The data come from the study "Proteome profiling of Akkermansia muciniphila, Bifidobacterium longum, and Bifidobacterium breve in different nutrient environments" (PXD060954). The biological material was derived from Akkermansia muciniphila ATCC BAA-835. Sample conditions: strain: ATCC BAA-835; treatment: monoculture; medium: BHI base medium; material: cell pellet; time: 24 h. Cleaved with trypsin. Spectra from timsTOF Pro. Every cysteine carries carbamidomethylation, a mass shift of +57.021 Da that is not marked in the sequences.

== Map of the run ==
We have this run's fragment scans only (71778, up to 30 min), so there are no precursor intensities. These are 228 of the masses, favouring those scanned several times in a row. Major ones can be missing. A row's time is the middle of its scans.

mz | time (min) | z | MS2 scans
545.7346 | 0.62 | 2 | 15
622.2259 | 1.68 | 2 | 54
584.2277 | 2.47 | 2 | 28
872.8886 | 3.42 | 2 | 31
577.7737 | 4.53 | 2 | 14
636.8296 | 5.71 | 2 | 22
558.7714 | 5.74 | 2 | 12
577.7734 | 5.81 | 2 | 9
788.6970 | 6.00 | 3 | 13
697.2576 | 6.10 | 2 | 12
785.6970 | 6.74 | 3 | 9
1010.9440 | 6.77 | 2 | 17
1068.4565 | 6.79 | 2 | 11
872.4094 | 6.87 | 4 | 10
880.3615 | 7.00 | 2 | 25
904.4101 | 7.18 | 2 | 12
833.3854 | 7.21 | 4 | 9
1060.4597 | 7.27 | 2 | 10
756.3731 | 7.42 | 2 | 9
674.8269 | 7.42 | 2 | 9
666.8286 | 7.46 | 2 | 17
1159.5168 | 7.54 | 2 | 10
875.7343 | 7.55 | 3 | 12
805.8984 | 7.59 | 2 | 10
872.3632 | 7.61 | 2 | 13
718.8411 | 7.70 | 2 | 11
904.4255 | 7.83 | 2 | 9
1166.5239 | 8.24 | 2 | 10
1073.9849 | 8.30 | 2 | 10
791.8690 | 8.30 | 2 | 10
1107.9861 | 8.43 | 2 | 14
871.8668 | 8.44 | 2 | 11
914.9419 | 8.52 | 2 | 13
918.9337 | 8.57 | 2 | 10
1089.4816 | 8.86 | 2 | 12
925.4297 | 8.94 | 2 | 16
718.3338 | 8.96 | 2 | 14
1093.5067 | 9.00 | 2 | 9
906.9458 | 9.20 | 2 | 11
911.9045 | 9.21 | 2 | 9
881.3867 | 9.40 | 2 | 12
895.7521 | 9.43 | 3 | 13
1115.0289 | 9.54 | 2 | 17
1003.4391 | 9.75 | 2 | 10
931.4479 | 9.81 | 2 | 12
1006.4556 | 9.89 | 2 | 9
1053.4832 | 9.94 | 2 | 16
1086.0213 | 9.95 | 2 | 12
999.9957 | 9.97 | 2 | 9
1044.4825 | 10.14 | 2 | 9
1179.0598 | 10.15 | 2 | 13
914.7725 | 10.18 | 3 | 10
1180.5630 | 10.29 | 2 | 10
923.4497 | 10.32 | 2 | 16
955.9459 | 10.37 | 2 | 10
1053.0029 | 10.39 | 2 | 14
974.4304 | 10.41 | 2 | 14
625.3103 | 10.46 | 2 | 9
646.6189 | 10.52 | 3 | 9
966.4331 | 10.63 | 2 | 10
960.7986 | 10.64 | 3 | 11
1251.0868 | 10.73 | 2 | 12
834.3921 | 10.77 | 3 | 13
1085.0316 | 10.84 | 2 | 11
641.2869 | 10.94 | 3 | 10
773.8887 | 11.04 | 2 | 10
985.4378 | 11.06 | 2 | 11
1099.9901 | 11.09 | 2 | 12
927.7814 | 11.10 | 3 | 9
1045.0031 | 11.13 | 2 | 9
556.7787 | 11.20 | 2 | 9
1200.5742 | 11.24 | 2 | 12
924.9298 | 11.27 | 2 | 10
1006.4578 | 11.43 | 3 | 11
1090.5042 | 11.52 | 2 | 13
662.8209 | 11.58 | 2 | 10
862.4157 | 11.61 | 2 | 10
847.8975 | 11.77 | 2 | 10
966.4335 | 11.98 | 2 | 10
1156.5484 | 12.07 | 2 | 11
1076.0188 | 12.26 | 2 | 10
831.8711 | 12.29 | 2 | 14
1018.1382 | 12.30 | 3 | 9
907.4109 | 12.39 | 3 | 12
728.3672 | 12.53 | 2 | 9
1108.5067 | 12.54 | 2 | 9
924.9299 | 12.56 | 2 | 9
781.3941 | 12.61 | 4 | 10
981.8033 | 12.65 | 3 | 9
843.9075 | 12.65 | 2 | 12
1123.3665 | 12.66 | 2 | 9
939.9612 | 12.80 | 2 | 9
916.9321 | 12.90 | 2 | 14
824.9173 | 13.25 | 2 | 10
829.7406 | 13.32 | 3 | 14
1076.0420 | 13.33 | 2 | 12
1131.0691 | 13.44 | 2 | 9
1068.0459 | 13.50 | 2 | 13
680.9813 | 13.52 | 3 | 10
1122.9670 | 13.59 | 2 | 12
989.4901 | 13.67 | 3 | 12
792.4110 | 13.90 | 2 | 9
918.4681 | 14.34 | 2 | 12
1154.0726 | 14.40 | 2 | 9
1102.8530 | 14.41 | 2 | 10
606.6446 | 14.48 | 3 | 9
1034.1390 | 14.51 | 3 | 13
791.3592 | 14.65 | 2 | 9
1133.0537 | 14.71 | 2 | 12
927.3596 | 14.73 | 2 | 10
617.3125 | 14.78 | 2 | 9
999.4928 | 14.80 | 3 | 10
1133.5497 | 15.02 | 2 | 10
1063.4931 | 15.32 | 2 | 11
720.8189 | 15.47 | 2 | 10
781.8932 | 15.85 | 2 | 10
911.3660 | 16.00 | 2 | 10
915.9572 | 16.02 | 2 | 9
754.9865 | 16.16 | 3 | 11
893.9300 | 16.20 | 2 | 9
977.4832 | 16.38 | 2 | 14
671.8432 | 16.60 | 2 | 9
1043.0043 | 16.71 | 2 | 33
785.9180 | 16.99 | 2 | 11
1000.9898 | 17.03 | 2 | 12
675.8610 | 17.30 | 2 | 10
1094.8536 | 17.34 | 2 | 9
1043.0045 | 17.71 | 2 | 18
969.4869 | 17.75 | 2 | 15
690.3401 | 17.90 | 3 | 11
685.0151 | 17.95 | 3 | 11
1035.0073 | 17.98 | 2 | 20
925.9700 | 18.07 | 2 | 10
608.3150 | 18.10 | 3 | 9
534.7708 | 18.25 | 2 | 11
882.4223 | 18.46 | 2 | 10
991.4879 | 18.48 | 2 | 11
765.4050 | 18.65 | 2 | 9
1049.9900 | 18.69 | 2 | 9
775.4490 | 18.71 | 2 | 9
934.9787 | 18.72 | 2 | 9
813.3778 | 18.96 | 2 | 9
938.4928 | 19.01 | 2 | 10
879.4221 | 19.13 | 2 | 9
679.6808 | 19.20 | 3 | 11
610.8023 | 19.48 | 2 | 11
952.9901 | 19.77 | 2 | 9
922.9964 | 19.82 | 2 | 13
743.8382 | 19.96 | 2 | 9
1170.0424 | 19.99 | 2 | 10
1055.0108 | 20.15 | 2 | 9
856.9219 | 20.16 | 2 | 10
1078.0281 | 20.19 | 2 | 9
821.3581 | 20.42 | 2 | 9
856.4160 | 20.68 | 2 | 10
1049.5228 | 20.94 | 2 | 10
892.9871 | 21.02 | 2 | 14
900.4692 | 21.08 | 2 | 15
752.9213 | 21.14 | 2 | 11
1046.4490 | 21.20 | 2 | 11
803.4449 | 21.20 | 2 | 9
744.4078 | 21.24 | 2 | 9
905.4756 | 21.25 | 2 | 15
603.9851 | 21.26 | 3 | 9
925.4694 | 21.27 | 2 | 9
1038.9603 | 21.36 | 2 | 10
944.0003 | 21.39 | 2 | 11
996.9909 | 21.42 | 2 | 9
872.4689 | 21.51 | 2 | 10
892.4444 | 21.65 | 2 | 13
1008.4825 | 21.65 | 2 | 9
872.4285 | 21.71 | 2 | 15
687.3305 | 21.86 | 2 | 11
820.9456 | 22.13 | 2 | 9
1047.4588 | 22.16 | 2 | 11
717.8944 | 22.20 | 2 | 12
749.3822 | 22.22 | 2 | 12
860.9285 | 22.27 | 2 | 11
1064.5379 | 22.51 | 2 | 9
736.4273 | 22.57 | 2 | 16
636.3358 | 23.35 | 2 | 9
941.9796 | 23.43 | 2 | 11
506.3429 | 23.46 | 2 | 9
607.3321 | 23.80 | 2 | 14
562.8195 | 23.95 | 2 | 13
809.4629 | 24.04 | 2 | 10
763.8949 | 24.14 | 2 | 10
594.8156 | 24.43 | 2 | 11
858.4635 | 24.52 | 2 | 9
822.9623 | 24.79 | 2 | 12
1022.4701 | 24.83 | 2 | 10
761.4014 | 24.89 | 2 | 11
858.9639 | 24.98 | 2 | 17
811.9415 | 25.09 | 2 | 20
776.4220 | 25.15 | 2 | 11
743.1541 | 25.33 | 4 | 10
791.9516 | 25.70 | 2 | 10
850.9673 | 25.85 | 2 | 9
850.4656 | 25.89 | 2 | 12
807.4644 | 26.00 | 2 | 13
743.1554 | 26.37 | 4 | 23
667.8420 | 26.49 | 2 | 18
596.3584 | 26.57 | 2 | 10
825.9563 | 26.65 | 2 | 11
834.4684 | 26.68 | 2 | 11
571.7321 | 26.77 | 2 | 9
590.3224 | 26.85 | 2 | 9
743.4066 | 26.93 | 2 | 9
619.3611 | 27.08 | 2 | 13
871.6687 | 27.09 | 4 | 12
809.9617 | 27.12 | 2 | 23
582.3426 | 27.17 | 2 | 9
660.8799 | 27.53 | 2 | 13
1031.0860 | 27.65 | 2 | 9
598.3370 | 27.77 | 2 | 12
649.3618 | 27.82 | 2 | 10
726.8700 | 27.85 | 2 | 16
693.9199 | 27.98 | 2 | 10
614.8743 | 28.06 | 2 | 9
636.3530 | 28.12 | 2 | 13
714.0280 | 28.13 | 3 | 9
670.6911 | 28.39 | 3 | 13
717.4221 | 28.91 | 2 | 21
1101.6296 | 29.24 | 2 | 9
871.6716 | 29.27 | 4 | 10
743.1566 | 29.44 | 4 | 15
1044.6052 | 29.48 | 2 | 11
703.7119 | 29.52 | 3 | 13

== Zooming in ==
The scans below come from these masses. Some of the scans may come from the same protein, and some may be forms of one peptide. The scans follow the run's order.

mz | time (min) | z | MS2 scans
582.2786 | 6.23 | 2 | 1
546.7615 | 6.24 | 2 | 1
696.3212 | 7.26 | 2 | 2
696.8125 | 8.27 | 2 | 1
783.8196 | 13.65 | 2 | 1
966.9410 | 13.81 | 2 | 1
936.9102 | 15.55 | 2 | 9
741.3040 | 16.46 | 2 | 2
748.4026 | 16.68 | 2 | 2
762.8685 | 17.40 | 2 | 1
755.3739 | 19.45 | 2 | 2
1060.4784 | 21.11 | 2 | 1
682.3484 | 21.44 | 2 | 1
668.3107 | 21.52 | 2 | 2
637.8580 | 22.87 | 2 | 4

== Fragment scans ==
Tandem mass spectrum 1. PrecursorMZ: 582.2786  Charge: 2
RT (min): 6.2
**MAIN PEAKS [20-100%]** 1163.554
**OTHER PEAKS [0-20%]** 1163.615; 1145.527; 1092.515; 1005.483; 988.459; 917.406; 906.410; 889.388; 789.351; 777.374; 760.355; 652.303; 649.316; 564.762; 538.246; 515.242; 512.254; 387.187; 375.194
Assignments:
375.194: y3
512.254: y4
649.316: y5
777.374: y6
906.410: y7
1005.483: y8
1092.515: y9
387.187: b4
515.242: b5
652.303: b6
789.351: b7
760.355: y6-17
889.388: y7-17
988.459: y8-17
538.246: y9-17(2+)
1163.554: prec
Sequence: ASVEQHHEAR (99%)
Protein: Rubrerythrin (Amuc_2072, B2UPB0)

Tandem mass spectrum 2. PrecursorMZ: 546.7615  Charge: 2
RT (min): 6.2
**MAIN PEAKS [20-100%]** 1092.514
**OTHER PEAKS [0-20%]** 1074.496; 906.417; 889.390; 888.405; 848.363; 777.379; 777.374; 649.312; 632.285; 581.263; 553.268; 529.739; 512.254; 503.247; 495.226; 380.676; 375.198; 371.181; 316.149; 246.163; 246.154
Relative to scan 1, the neutral mass is about 71.03 Da lighter. Recurring here: scan 1's y3, y4, y5, y6 and y7. Shifted by that mass: scan 1's b4 to 316.149 (b3 here), b6 to 581.263 (b5 here).
Assignments:
246.154: y2
375.198: y3
512.254: y4
649.312: y5
777.374: y6
906.417: y7
503.247: y8(2+)
316.149: b3
581.263: b5
495.226: y4-17
632.285: y5-17
380.676: y6-17(2+)
888.405: y7-18
889.390: y7-17
553.268: a5
1092.514: prec
Sequence: SVEQHHEAR (99%)
Protein: Rubrerythrin (Amuc_2072, B2UPB0)

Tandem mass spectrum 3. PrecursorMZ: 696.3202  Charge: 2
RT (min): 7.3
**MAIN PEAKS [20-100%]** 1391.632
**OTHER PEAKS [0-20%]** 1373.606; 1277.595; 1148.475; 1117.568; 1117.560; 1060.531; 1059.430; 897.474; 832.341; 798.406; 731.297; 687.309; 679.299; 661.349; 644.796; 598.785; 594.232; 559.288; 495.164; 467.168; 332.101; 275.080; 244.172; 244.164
Assignments:
244.164: y2
661.349: y7
798.406: y8
897.474: y9
1060.531: y10
1117.560: y11
559.288: y11(2+)
1277.595: y12
275.080: b2
332.101: b3
495.164: b4
594.232: b5
731.297: b6
832.341: b7
1148.475: b11
1059.430: b10-18
467.168: a4
687.309: prec-18(2+)
1391.632: prec
Sequence: NCGYVHTGSTAPK (99%)
Protein: Rubrerythrin (Amuc_2072, B2UPB0)

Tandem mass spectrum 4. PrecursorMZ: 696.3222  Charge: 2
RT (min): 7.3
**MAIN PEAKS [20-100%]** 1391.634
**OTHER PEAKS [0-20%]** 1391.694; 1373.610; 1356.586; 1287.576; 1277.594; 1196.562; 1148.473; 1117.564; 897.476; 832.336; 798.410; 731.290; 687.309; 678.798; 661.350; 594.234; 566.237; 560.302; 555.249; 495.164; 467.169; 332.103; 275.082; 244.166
Same precursor as scan 3 and at about the same time. Recurring here: scan 3's b7, b11, y2, y7, y8, y9, y11 and y12.
Assignments:
244.166: y2
560.302: y6
661.350: y7
798.410: y8
897.476: y9
1117.564: y11
1277.594: y12
275.082: b2
332.103: b3
495.164: b4
594.234: b5
731.290: b6
832.336: b7
1148.473: b11
566.237: b11-17(2+)
467.169: a4
687.309: prec-18(2+)
1391.634: prec
Sequence: NCGYVHTGSTAPK (99%)
Protein: Rubrerythrin (Amuc_2072, B2UPB0)

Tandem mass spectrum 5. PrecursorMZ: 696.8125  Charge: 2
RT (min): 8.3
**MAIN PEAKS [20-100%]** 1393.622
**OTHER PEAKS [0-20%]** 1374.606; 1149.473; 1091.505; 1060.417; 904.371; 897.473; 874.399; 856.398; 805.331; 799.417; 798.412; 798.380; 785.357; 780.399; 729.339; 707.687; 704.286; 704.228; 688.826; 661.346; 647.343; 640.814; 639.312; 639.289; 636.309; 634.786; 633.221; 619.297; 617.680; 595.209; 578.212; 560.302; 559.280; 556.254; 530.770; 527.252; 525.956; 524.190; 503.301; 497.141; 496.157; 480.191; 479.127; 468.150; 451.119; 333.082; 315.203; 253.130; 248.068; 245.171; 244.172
Against scan 4, this peptide measures about 0.98 Da heavier. Shared peaks include scan 4's y6, y7, y8 and y9. Shifted by that mass: scan 4's b3 to 333.082, b4 to 496.157, b5 to 595.209, b11 to 1149.473.
Assignments:
315.203: y3
560.302: y6
661.346: y7
798.412: y8
897.473: y9
530.770: y10(2+)
559.280: y11(2+)
639.312: y12(2+)
333.082: b3
496.157: b4
595.209: b5
1149.473: b11
780.399: y8-18
479.127: b4-17
480.191: b9-18(2+)
1060.417: b10-18
248.068: a2
468.150: a4
Sequence: N[Deamidated]CGYVHTGSTAPK (99%)
Protein: Rubrerythrin (Amuc_2072, B2UPB0)

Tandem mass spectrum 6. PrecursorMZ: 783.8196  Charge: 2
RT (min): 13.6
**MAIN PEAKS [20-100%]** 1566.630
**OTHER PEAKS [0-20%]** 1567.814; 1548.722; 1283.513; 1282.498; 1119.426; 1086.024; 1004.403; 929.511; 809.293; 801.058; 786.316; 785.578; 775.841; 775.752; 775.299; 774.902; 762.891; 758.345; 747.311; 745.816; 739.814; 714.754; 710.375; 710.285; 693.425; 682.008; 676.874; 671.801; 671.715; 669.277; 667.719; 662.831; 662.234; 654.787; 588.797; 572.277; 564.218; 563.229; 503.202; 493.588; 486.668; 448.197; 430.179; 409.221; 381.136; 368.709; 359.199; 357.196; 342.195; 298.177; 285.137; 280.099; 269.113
Assignments:
409.221: y3
572.277: y4
758.345: y6
1004.403: y8
1119.426: y9
1282.498: y10
710.285: y11(2+)
285.137: b2
448.197: b3
563.229: b4
809.293: b6
430.179: b3-18
775.299: prec-17(2+)
1566.630: prec
Sequence: FHYDMDGEYYAR (99%)
Protein: Glycosyl transferase family 2 (Amuc_1581, B2ULL4)

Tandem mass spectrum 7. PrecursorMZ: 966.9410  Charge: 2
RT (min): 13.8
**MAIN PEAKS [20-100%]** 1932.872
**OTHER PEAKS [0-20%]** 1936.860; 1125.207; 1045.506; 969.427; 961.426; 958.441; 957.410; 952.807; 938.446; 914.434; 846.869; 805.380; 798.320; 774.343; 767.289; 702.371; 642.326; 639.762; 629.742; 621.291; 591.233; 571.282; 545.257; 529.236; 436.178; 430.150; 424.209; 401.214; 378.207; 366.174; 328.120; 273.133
Assignments:
401.214: y3
702.371: y6
529.236: b4
642.326: b5
273.133: a2
958.441: prec-17(2+)
1932.872: prec
Sequence: HYIDLCQEGDSTIPER (90%)
Protein: Transcriptional regulator, MerR family (Amuc_1810, B2UN17)

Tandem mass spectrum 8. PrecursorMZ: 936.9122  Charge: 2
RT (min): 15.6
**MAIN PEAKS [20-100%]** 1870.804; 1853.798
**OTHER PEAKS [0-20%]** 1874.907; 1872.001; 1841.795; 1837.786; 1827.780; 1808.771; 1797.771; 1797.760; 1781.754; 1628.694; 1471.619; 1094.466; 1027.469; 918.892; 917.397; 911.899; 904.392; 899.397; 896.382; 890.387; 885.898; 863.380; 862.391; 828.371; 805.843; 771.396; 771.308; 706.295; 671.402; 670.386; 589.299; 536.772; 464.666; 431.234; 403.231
Assignments:
403.231: y3
589.299: y4
890.387: y7-17
Sequence: VCHHGEFVTGCWDIR (60%); or none of these (40%)
Protein: 5-formyltetrahydrofolate cyclo-ligase (AMLFYP55_00917, A0A6N2UJC8), if the peptide is right

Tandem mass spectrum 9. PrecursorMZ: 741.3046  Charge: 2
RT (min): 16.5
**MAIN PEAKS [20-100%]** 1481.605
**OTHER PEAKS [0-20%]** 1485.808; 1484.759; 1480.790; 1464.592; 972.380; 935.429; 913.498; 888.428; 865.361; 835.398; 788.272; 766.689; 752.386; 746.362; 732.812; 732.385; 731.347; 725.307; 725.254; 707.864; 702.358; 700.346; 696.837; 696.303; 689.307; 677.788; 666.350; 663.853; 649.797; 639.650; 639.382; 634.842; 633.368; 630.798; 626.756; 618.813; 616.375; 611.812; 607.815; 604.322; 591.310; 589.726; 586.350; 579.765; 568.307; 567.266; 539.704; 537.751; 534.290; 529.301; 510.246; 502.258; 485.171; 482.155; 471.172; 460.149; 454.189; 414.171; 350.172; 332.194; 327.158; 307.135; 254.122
Assignments:
510.246: y4
972.380: b8
1481.605: prec
Sequence: HSCNNIMDGFMR (60%); or none of these (40%)
Protein: Glycosyl transferase family 2 (Amuc_1581, B2ULL4), if the peptide is right

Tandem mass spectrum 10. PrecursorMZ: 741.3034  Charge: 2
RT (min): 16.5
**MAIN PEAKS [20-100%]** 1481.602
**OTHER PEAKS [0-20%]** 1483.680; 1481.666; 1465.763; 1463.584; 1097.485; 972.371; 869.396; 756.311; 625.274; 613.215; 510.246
Assignments:
510.246: y4
625.274: y5
756.311: y6
869.396: y7
1097.485: y9
613.215: b5
972.371: b8
1481.602: prec
Sequence: HSCNNIMDGFMR (90%)
Protein: Glycosyl transferase family 2 (Amuc_1581, B2ULL4)

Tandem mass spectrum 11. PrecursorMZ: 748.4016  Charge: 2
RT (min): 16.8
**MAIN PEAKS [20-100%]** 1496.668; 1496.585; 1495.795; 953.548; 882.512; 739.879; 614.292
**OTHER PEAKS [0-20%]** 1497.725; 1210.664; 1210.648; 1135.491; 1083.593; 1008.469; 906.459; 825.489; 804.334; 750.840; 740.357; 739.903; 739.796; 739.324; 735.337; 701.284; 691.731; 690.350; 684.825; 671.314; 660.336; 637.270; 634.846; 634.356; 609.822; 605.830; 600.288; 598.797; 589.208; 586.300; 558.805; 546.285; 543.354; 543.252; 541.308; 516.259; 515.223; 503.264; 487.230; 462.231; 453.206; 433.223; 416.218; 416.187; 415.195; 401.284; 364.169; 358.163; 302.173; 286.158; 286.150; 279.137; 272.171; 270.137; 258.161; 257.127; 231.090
Assignments:
401.284: y3
543.354: y5
825.489: y8
882.512: y9
953.548: y10
541.308: y11(2+)
1210.648: y12
605.830: y12(2+)
286.158: b2
415.195: b3
543.252: b4
614.292: b5
671.314: b6
258.161: a2
586.300: a5
739.879: prec-17(2+)
1495.795: prec
Sequence: WVEQAGPGQAALLR (99%)
Protein: Formylglycine-generating enzyme family protein (Amuc_1290, B2URM9)

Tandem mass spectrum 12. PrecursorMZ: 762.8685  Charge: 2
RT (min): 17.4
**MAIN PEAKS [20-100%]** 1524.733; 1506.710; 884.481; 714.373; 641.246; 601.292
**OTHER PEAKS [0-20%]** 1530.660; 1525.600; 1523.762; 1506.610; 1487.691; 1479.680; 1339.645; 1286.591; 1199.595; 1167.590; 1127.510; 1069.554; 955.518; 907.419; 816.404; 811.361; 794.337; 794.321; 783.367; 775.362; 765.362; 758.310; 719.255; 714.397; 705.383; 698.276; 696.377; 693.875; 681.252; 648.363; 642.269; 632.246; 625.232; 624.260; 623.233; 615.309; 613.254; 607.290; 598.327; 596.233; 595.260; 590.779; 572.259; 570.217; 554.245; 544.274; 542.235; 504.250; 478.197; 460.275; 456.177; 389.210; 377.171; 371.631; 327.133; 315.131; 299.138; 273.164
Assignments:
389.210: y3
601.292: y5
714.373: y6
884.481: y8
955.518: y9
1069.554: y10
327.133: b2
456.177: b3
570.217: b4
641.246: b5
698.276: b6
811.361: b7
681.252: b6-17
794.337: b7-17
907.419: b8-17
299.138: a2
783.367: a7
1524.733: prec
315.131: internal ENA
Sequence: YYENAGLIPDVDR (99%)
Protein: Transcriptional regulator, MerR family (Amuc_1810, B2UN17)

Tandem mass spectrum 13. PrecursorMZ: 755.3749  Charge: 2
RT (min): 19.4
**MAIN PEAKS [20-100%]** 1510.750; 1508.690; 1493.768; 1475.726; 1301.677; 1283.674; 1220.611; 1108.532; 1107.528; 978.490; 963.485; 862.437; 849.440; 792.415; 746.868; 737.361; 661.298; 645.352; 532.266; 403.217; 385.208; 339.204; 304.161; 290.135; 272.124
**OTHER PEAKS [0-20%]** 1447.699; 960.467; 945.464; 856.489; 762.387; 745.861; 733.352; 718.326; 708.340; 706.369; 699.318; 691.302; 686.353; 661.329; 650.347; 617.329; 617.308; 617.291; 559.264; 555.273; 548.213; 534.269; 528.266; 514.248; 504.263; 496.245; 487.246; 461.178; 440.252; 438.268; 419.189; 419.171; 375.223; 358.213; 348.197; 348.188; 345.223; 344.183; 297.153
Assignments:
304.161: y2
419.189: y3
645.352: y5
792.415: y6
849.440: y7
1107.528: y9
1220.611: y10
661.329: y11(2+)
290.135: b3
403.217: b4
532.266: b5
661.298: b6
718.326: b7
978.490: b9
272.124: b3-18
385.208: b4-18
514.248: b5-18
960.467: b9-18
375.223: a4
504.263: a5
746.868: prec-17(2+)
344.183: internal TIE
1108.532: y9+i
Sequence: STTIEEGFLLDER (99%)
Protein: Glycosyl transferase family 2 (Amuc_1581, B2ULL4)

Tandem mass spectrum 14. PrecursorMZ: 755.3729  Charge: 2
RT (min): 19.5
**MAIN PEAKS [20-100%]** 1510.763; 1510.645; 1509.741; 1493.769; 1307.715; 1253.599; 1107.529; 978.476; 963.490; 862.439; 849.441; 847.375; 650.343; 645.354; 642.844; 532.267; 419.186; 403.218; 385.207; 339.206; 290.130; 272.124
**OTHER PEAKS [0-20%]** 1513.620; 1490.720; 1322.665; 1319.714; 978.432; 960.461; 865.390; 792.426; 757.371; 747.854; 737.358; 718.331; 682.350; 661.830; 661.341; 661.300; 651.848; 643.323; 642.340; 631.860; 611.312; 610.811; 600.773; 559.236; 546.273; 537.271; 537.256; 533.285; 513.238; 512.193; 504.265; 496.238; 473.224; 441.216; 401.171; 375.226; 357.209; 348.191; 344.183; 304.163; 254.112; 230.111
The same precursor as scan 13 and at about the same time. Recurring here: scan 13's b9, y2, y3, y5, y6, y7, y9 and y11(2+).
Assignments:
304.163: y2
419.186: y3
645.354: y5
792.426: y6
849.441: y7
1107.529: y9
610.811: y10(2+)
661.341: y11(2+)
290.130: b3
403.218: b4
532.267: b5
661.300: b6
718.331: b7
865.390: b8
978.476: b9
401.171: y3-18
272.124: b3-18
385.207: b4-18
847.375: b8-18
960.461: b9-18
375.226: a4
504.265: a5
1509.741: prec
344.183: internal TIE
473.224: internal TIEE
611.312: y10(2+)+i
Sequence: STTIEEGFLLDER (99%)
Protein: Glycosyl transferase family 2 (Amuc_1581, B2ULL4)

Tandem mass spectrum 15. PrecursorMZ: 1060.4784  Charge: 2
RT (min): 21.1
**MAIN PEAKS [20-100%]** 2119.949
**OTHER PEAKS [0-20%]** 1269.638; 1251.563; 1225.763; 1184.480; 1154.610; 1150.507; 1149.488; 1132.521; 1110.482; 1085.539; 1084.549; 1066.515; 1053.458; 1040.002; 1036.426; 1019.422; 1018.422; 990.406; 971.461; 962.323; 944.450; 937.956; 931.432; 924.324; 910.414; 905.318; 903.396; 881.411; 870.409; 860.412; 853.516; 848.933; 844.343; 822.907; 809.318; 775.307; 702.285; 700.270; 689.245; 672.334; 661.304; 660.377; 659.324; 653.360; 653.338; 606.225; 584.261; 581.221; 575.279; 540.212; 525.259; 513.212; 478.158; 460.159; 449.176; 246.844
Assignments:
870.409: y7
971.461: y8
1084.549: y9
689.245: b6
1036.426: b9
1018.422: b9-18
1019.422: b9-18+i
Sequence: MDTEPDFSIITPSYNYAR (60%); or none of these (40%)
Protein: Glycosyl transferase family 2 (Amuc_1581, B2ULL4), if the peptide is right

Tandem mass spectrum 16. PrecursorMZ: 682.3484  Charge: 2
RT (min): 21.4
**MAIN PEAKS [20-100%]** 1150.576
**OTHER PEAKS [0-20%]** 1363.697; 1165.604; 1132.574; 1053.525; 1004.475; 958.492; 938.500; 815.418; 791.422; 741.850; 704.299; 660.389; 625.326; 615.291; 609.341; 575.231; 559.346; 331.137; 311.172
Assignments:
559.346: y5
660.389: y6
791.422: y7
938.500: y8
1053.525: y9
1150.576: y10
625.326: y11(2+)
311.172: b4
704.299: b7
1132.574: y10-18
Sequence: GGVPDFMTLEAVK (99%)
Protein: Formylglycine-generating enzyme family protein (Amuc_1290, B2URM9)

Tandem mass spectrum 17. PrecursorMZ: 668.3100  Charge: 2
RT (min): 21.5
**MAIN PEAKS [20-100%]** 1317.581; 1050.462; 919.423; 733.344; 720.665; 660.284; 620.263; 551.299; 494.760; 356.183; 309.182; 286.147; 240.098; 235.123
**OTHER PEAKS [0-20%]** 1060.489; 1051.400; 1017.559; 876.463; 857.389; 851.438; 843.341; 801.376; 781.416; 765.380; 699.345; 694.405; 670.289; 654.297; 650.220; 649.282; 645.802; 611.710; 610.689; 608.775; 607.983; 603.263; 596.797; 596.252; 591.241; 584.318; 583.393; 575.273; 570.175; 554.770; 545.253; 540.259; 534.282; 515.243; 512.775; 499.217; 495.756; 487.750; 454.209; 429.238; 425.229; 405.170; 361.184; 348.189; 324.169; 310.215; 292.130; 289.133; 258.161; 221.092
Assignments:
405.170: y3
620.263: y5
733.344: y6
919.423: y7
1050.462: y8
575.273: y9(2+)
258.161: a2
545.253: internal MWLN
Sequence: WVMWLNTDDR (99%)
Protein: Glycosyl transferase family 2 (Amuc_1581, B2ULL4)

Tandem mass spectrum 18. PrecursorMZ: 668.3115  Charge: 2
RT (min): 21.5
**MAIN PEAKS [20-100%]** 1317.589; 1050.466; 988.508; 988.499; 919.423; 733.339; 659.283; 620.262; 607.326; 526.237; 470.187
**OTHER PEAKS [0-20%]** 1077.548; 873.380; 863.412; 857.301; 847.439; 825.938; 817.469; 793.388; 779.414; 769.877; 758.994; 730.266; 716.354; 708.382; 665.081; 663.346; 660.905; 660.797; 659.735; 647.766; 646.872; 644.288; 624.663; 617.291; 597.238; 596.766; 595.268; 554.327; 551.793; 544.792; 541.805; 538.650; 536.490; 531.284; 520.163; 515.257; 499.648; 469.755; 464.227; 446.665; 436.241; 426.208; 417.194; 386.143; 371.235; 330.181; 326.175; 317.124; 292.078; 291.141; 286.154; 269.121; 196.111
Same precursor as scan 17 and at about the same time. The peaks in common include scan 17's y5, y6, y7 and y8.
Assignments:
620.262: y5
733.339: y6
919.423: y7
1050.466: y8
286.154: b2
417.194: b3
716.354: b5
515.257: internal WLNT
Sequence: WVMWLNTDDR (90%)
Protein: Glycosyl transferase family 2 (Amuc_1581, B2ULL4)

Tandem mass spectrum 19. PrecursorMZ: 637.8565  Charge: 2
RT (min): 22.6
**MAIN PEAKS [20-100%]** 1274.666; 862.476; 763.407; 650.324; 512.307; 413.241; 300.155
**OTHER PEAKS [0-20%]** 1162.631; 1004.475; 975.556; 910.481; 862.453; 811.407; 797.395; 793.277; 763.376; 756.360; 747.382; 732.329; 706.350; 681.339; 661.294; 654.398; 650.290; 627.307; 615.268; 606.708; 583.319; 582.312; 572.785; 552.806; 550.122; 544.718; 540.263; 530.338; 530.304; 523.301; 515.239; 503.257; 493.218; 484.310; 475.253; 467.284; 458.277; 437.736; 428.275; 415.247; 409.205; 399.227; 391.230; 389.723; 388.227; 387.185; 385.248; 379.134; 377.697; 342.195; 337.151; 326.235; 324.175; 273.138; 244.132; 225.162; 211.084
Assignments:
388.227: y3
503.257: y4
650.324: y5
763.407: y6
862.476: y7
975.556: y8
552.806: y9(2+)
300.155: b3
413.241: b4
512.307: b5
484.310: a5
475.253: internal VLFD
Sequence: LGELVLFDVNR (90%); or LGELVIFDVNR (10%)
The I/L forms fit the peaks equally well.
Protein: Formylglycine-generating enzyme family protein (Amuc_1290, B2URM9)

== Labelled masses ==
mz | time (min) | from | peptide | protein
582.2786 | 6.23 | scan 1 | ASVEQHHEAR | Rubrerythrin (B2UPB0)
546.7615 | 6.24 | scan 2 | SVEQHHEAR | Rubrerythrin (B2UPB0)
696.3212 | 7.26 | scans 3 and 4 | NCGYVHTGSTAPK | Rubrerythrin (B2UPB0)
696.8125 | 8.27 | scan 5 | N[Deamidated]CGYVHTGSTAPK | Rubrerythrin (B2UPB0)
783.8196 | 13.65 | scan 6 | FHYDMDGEYYAR | Glycosyl transferase family 2 (B2ULL4)
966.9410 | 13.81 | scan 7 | HYIDLCQEGDSTIPER | Transcriptional regulator, MerR family (B2UN17)
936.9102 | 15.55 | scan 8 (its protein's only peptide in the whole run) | VCHHGEFVTGCWDIR (uncertain) | 5-formyltetrahydrofolate cyclo-ligase (A0A6N2UJC8), if the peptide is right (rests on one peptide)
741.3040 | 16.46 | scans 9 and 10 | HSCNNIMDGFMR | Glycosyl transferase family 2 (B2ULL4)
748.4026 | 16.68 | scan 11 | WVEQAGPGQAALLR | Formylglycine-generating enzyme family protein (B2URM9)
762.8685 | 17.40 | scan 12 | YYENAGLIPDVDR | Transcriptional regulator, MerR family (B2UN17)
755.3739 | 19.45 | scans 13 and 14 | STTIEEGFLLDER | Glycosyl transferase family 2 (B2ULL4)
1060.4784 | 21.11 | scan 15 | MDTEPDFSIITPSYNYAR (uncertain) | Glycosyl transferase family 2 (B2ULL4), if the peptide is right
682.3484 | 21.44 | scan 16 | GGVPDFMTLEAVK | Formylglycine-generating enzyme family protein (B2URM9)
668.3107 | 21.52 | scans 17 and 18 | WVMWLNTDDR | Glycosyl transferase family 2 (B2ULL4)
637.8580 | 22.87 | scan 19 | LGELVLFDVNR | Formylglycine-generating enzyme family protein (B2URM9)

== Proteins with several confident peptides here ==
- Scans 1, 2, 3, 4 and 5: 3 peptides of Rubrerythrin (Amuc_2072, B2UPB0). These scans cover residues 125-134 and 160-172 of its 191 residues.
- Scans 6, 10, 13, 14, 17 and 18: 4 peptides of Glycosyl transferase family 2 (Amuc_1581, B2ULL4). These scans cover residues 83-92, 158-182 and 244-255 of its 273 residues. Scans 9 and 15 may belong here too.
- Scans 7 and 12: 2 peptides of Transcriptional regulator, MerR family (Amuc_1810, B2UN17). These scans cover residues 39-51 and 85-100 of its 161 residues.
- Scans 11, 16 and 19: 3 peptides of Formylglycine-generating enzyme family protein (Amuc_1290, B2URM9). These scans cover residues 163-176, 445-455 and 729-741 of its 1160 residues.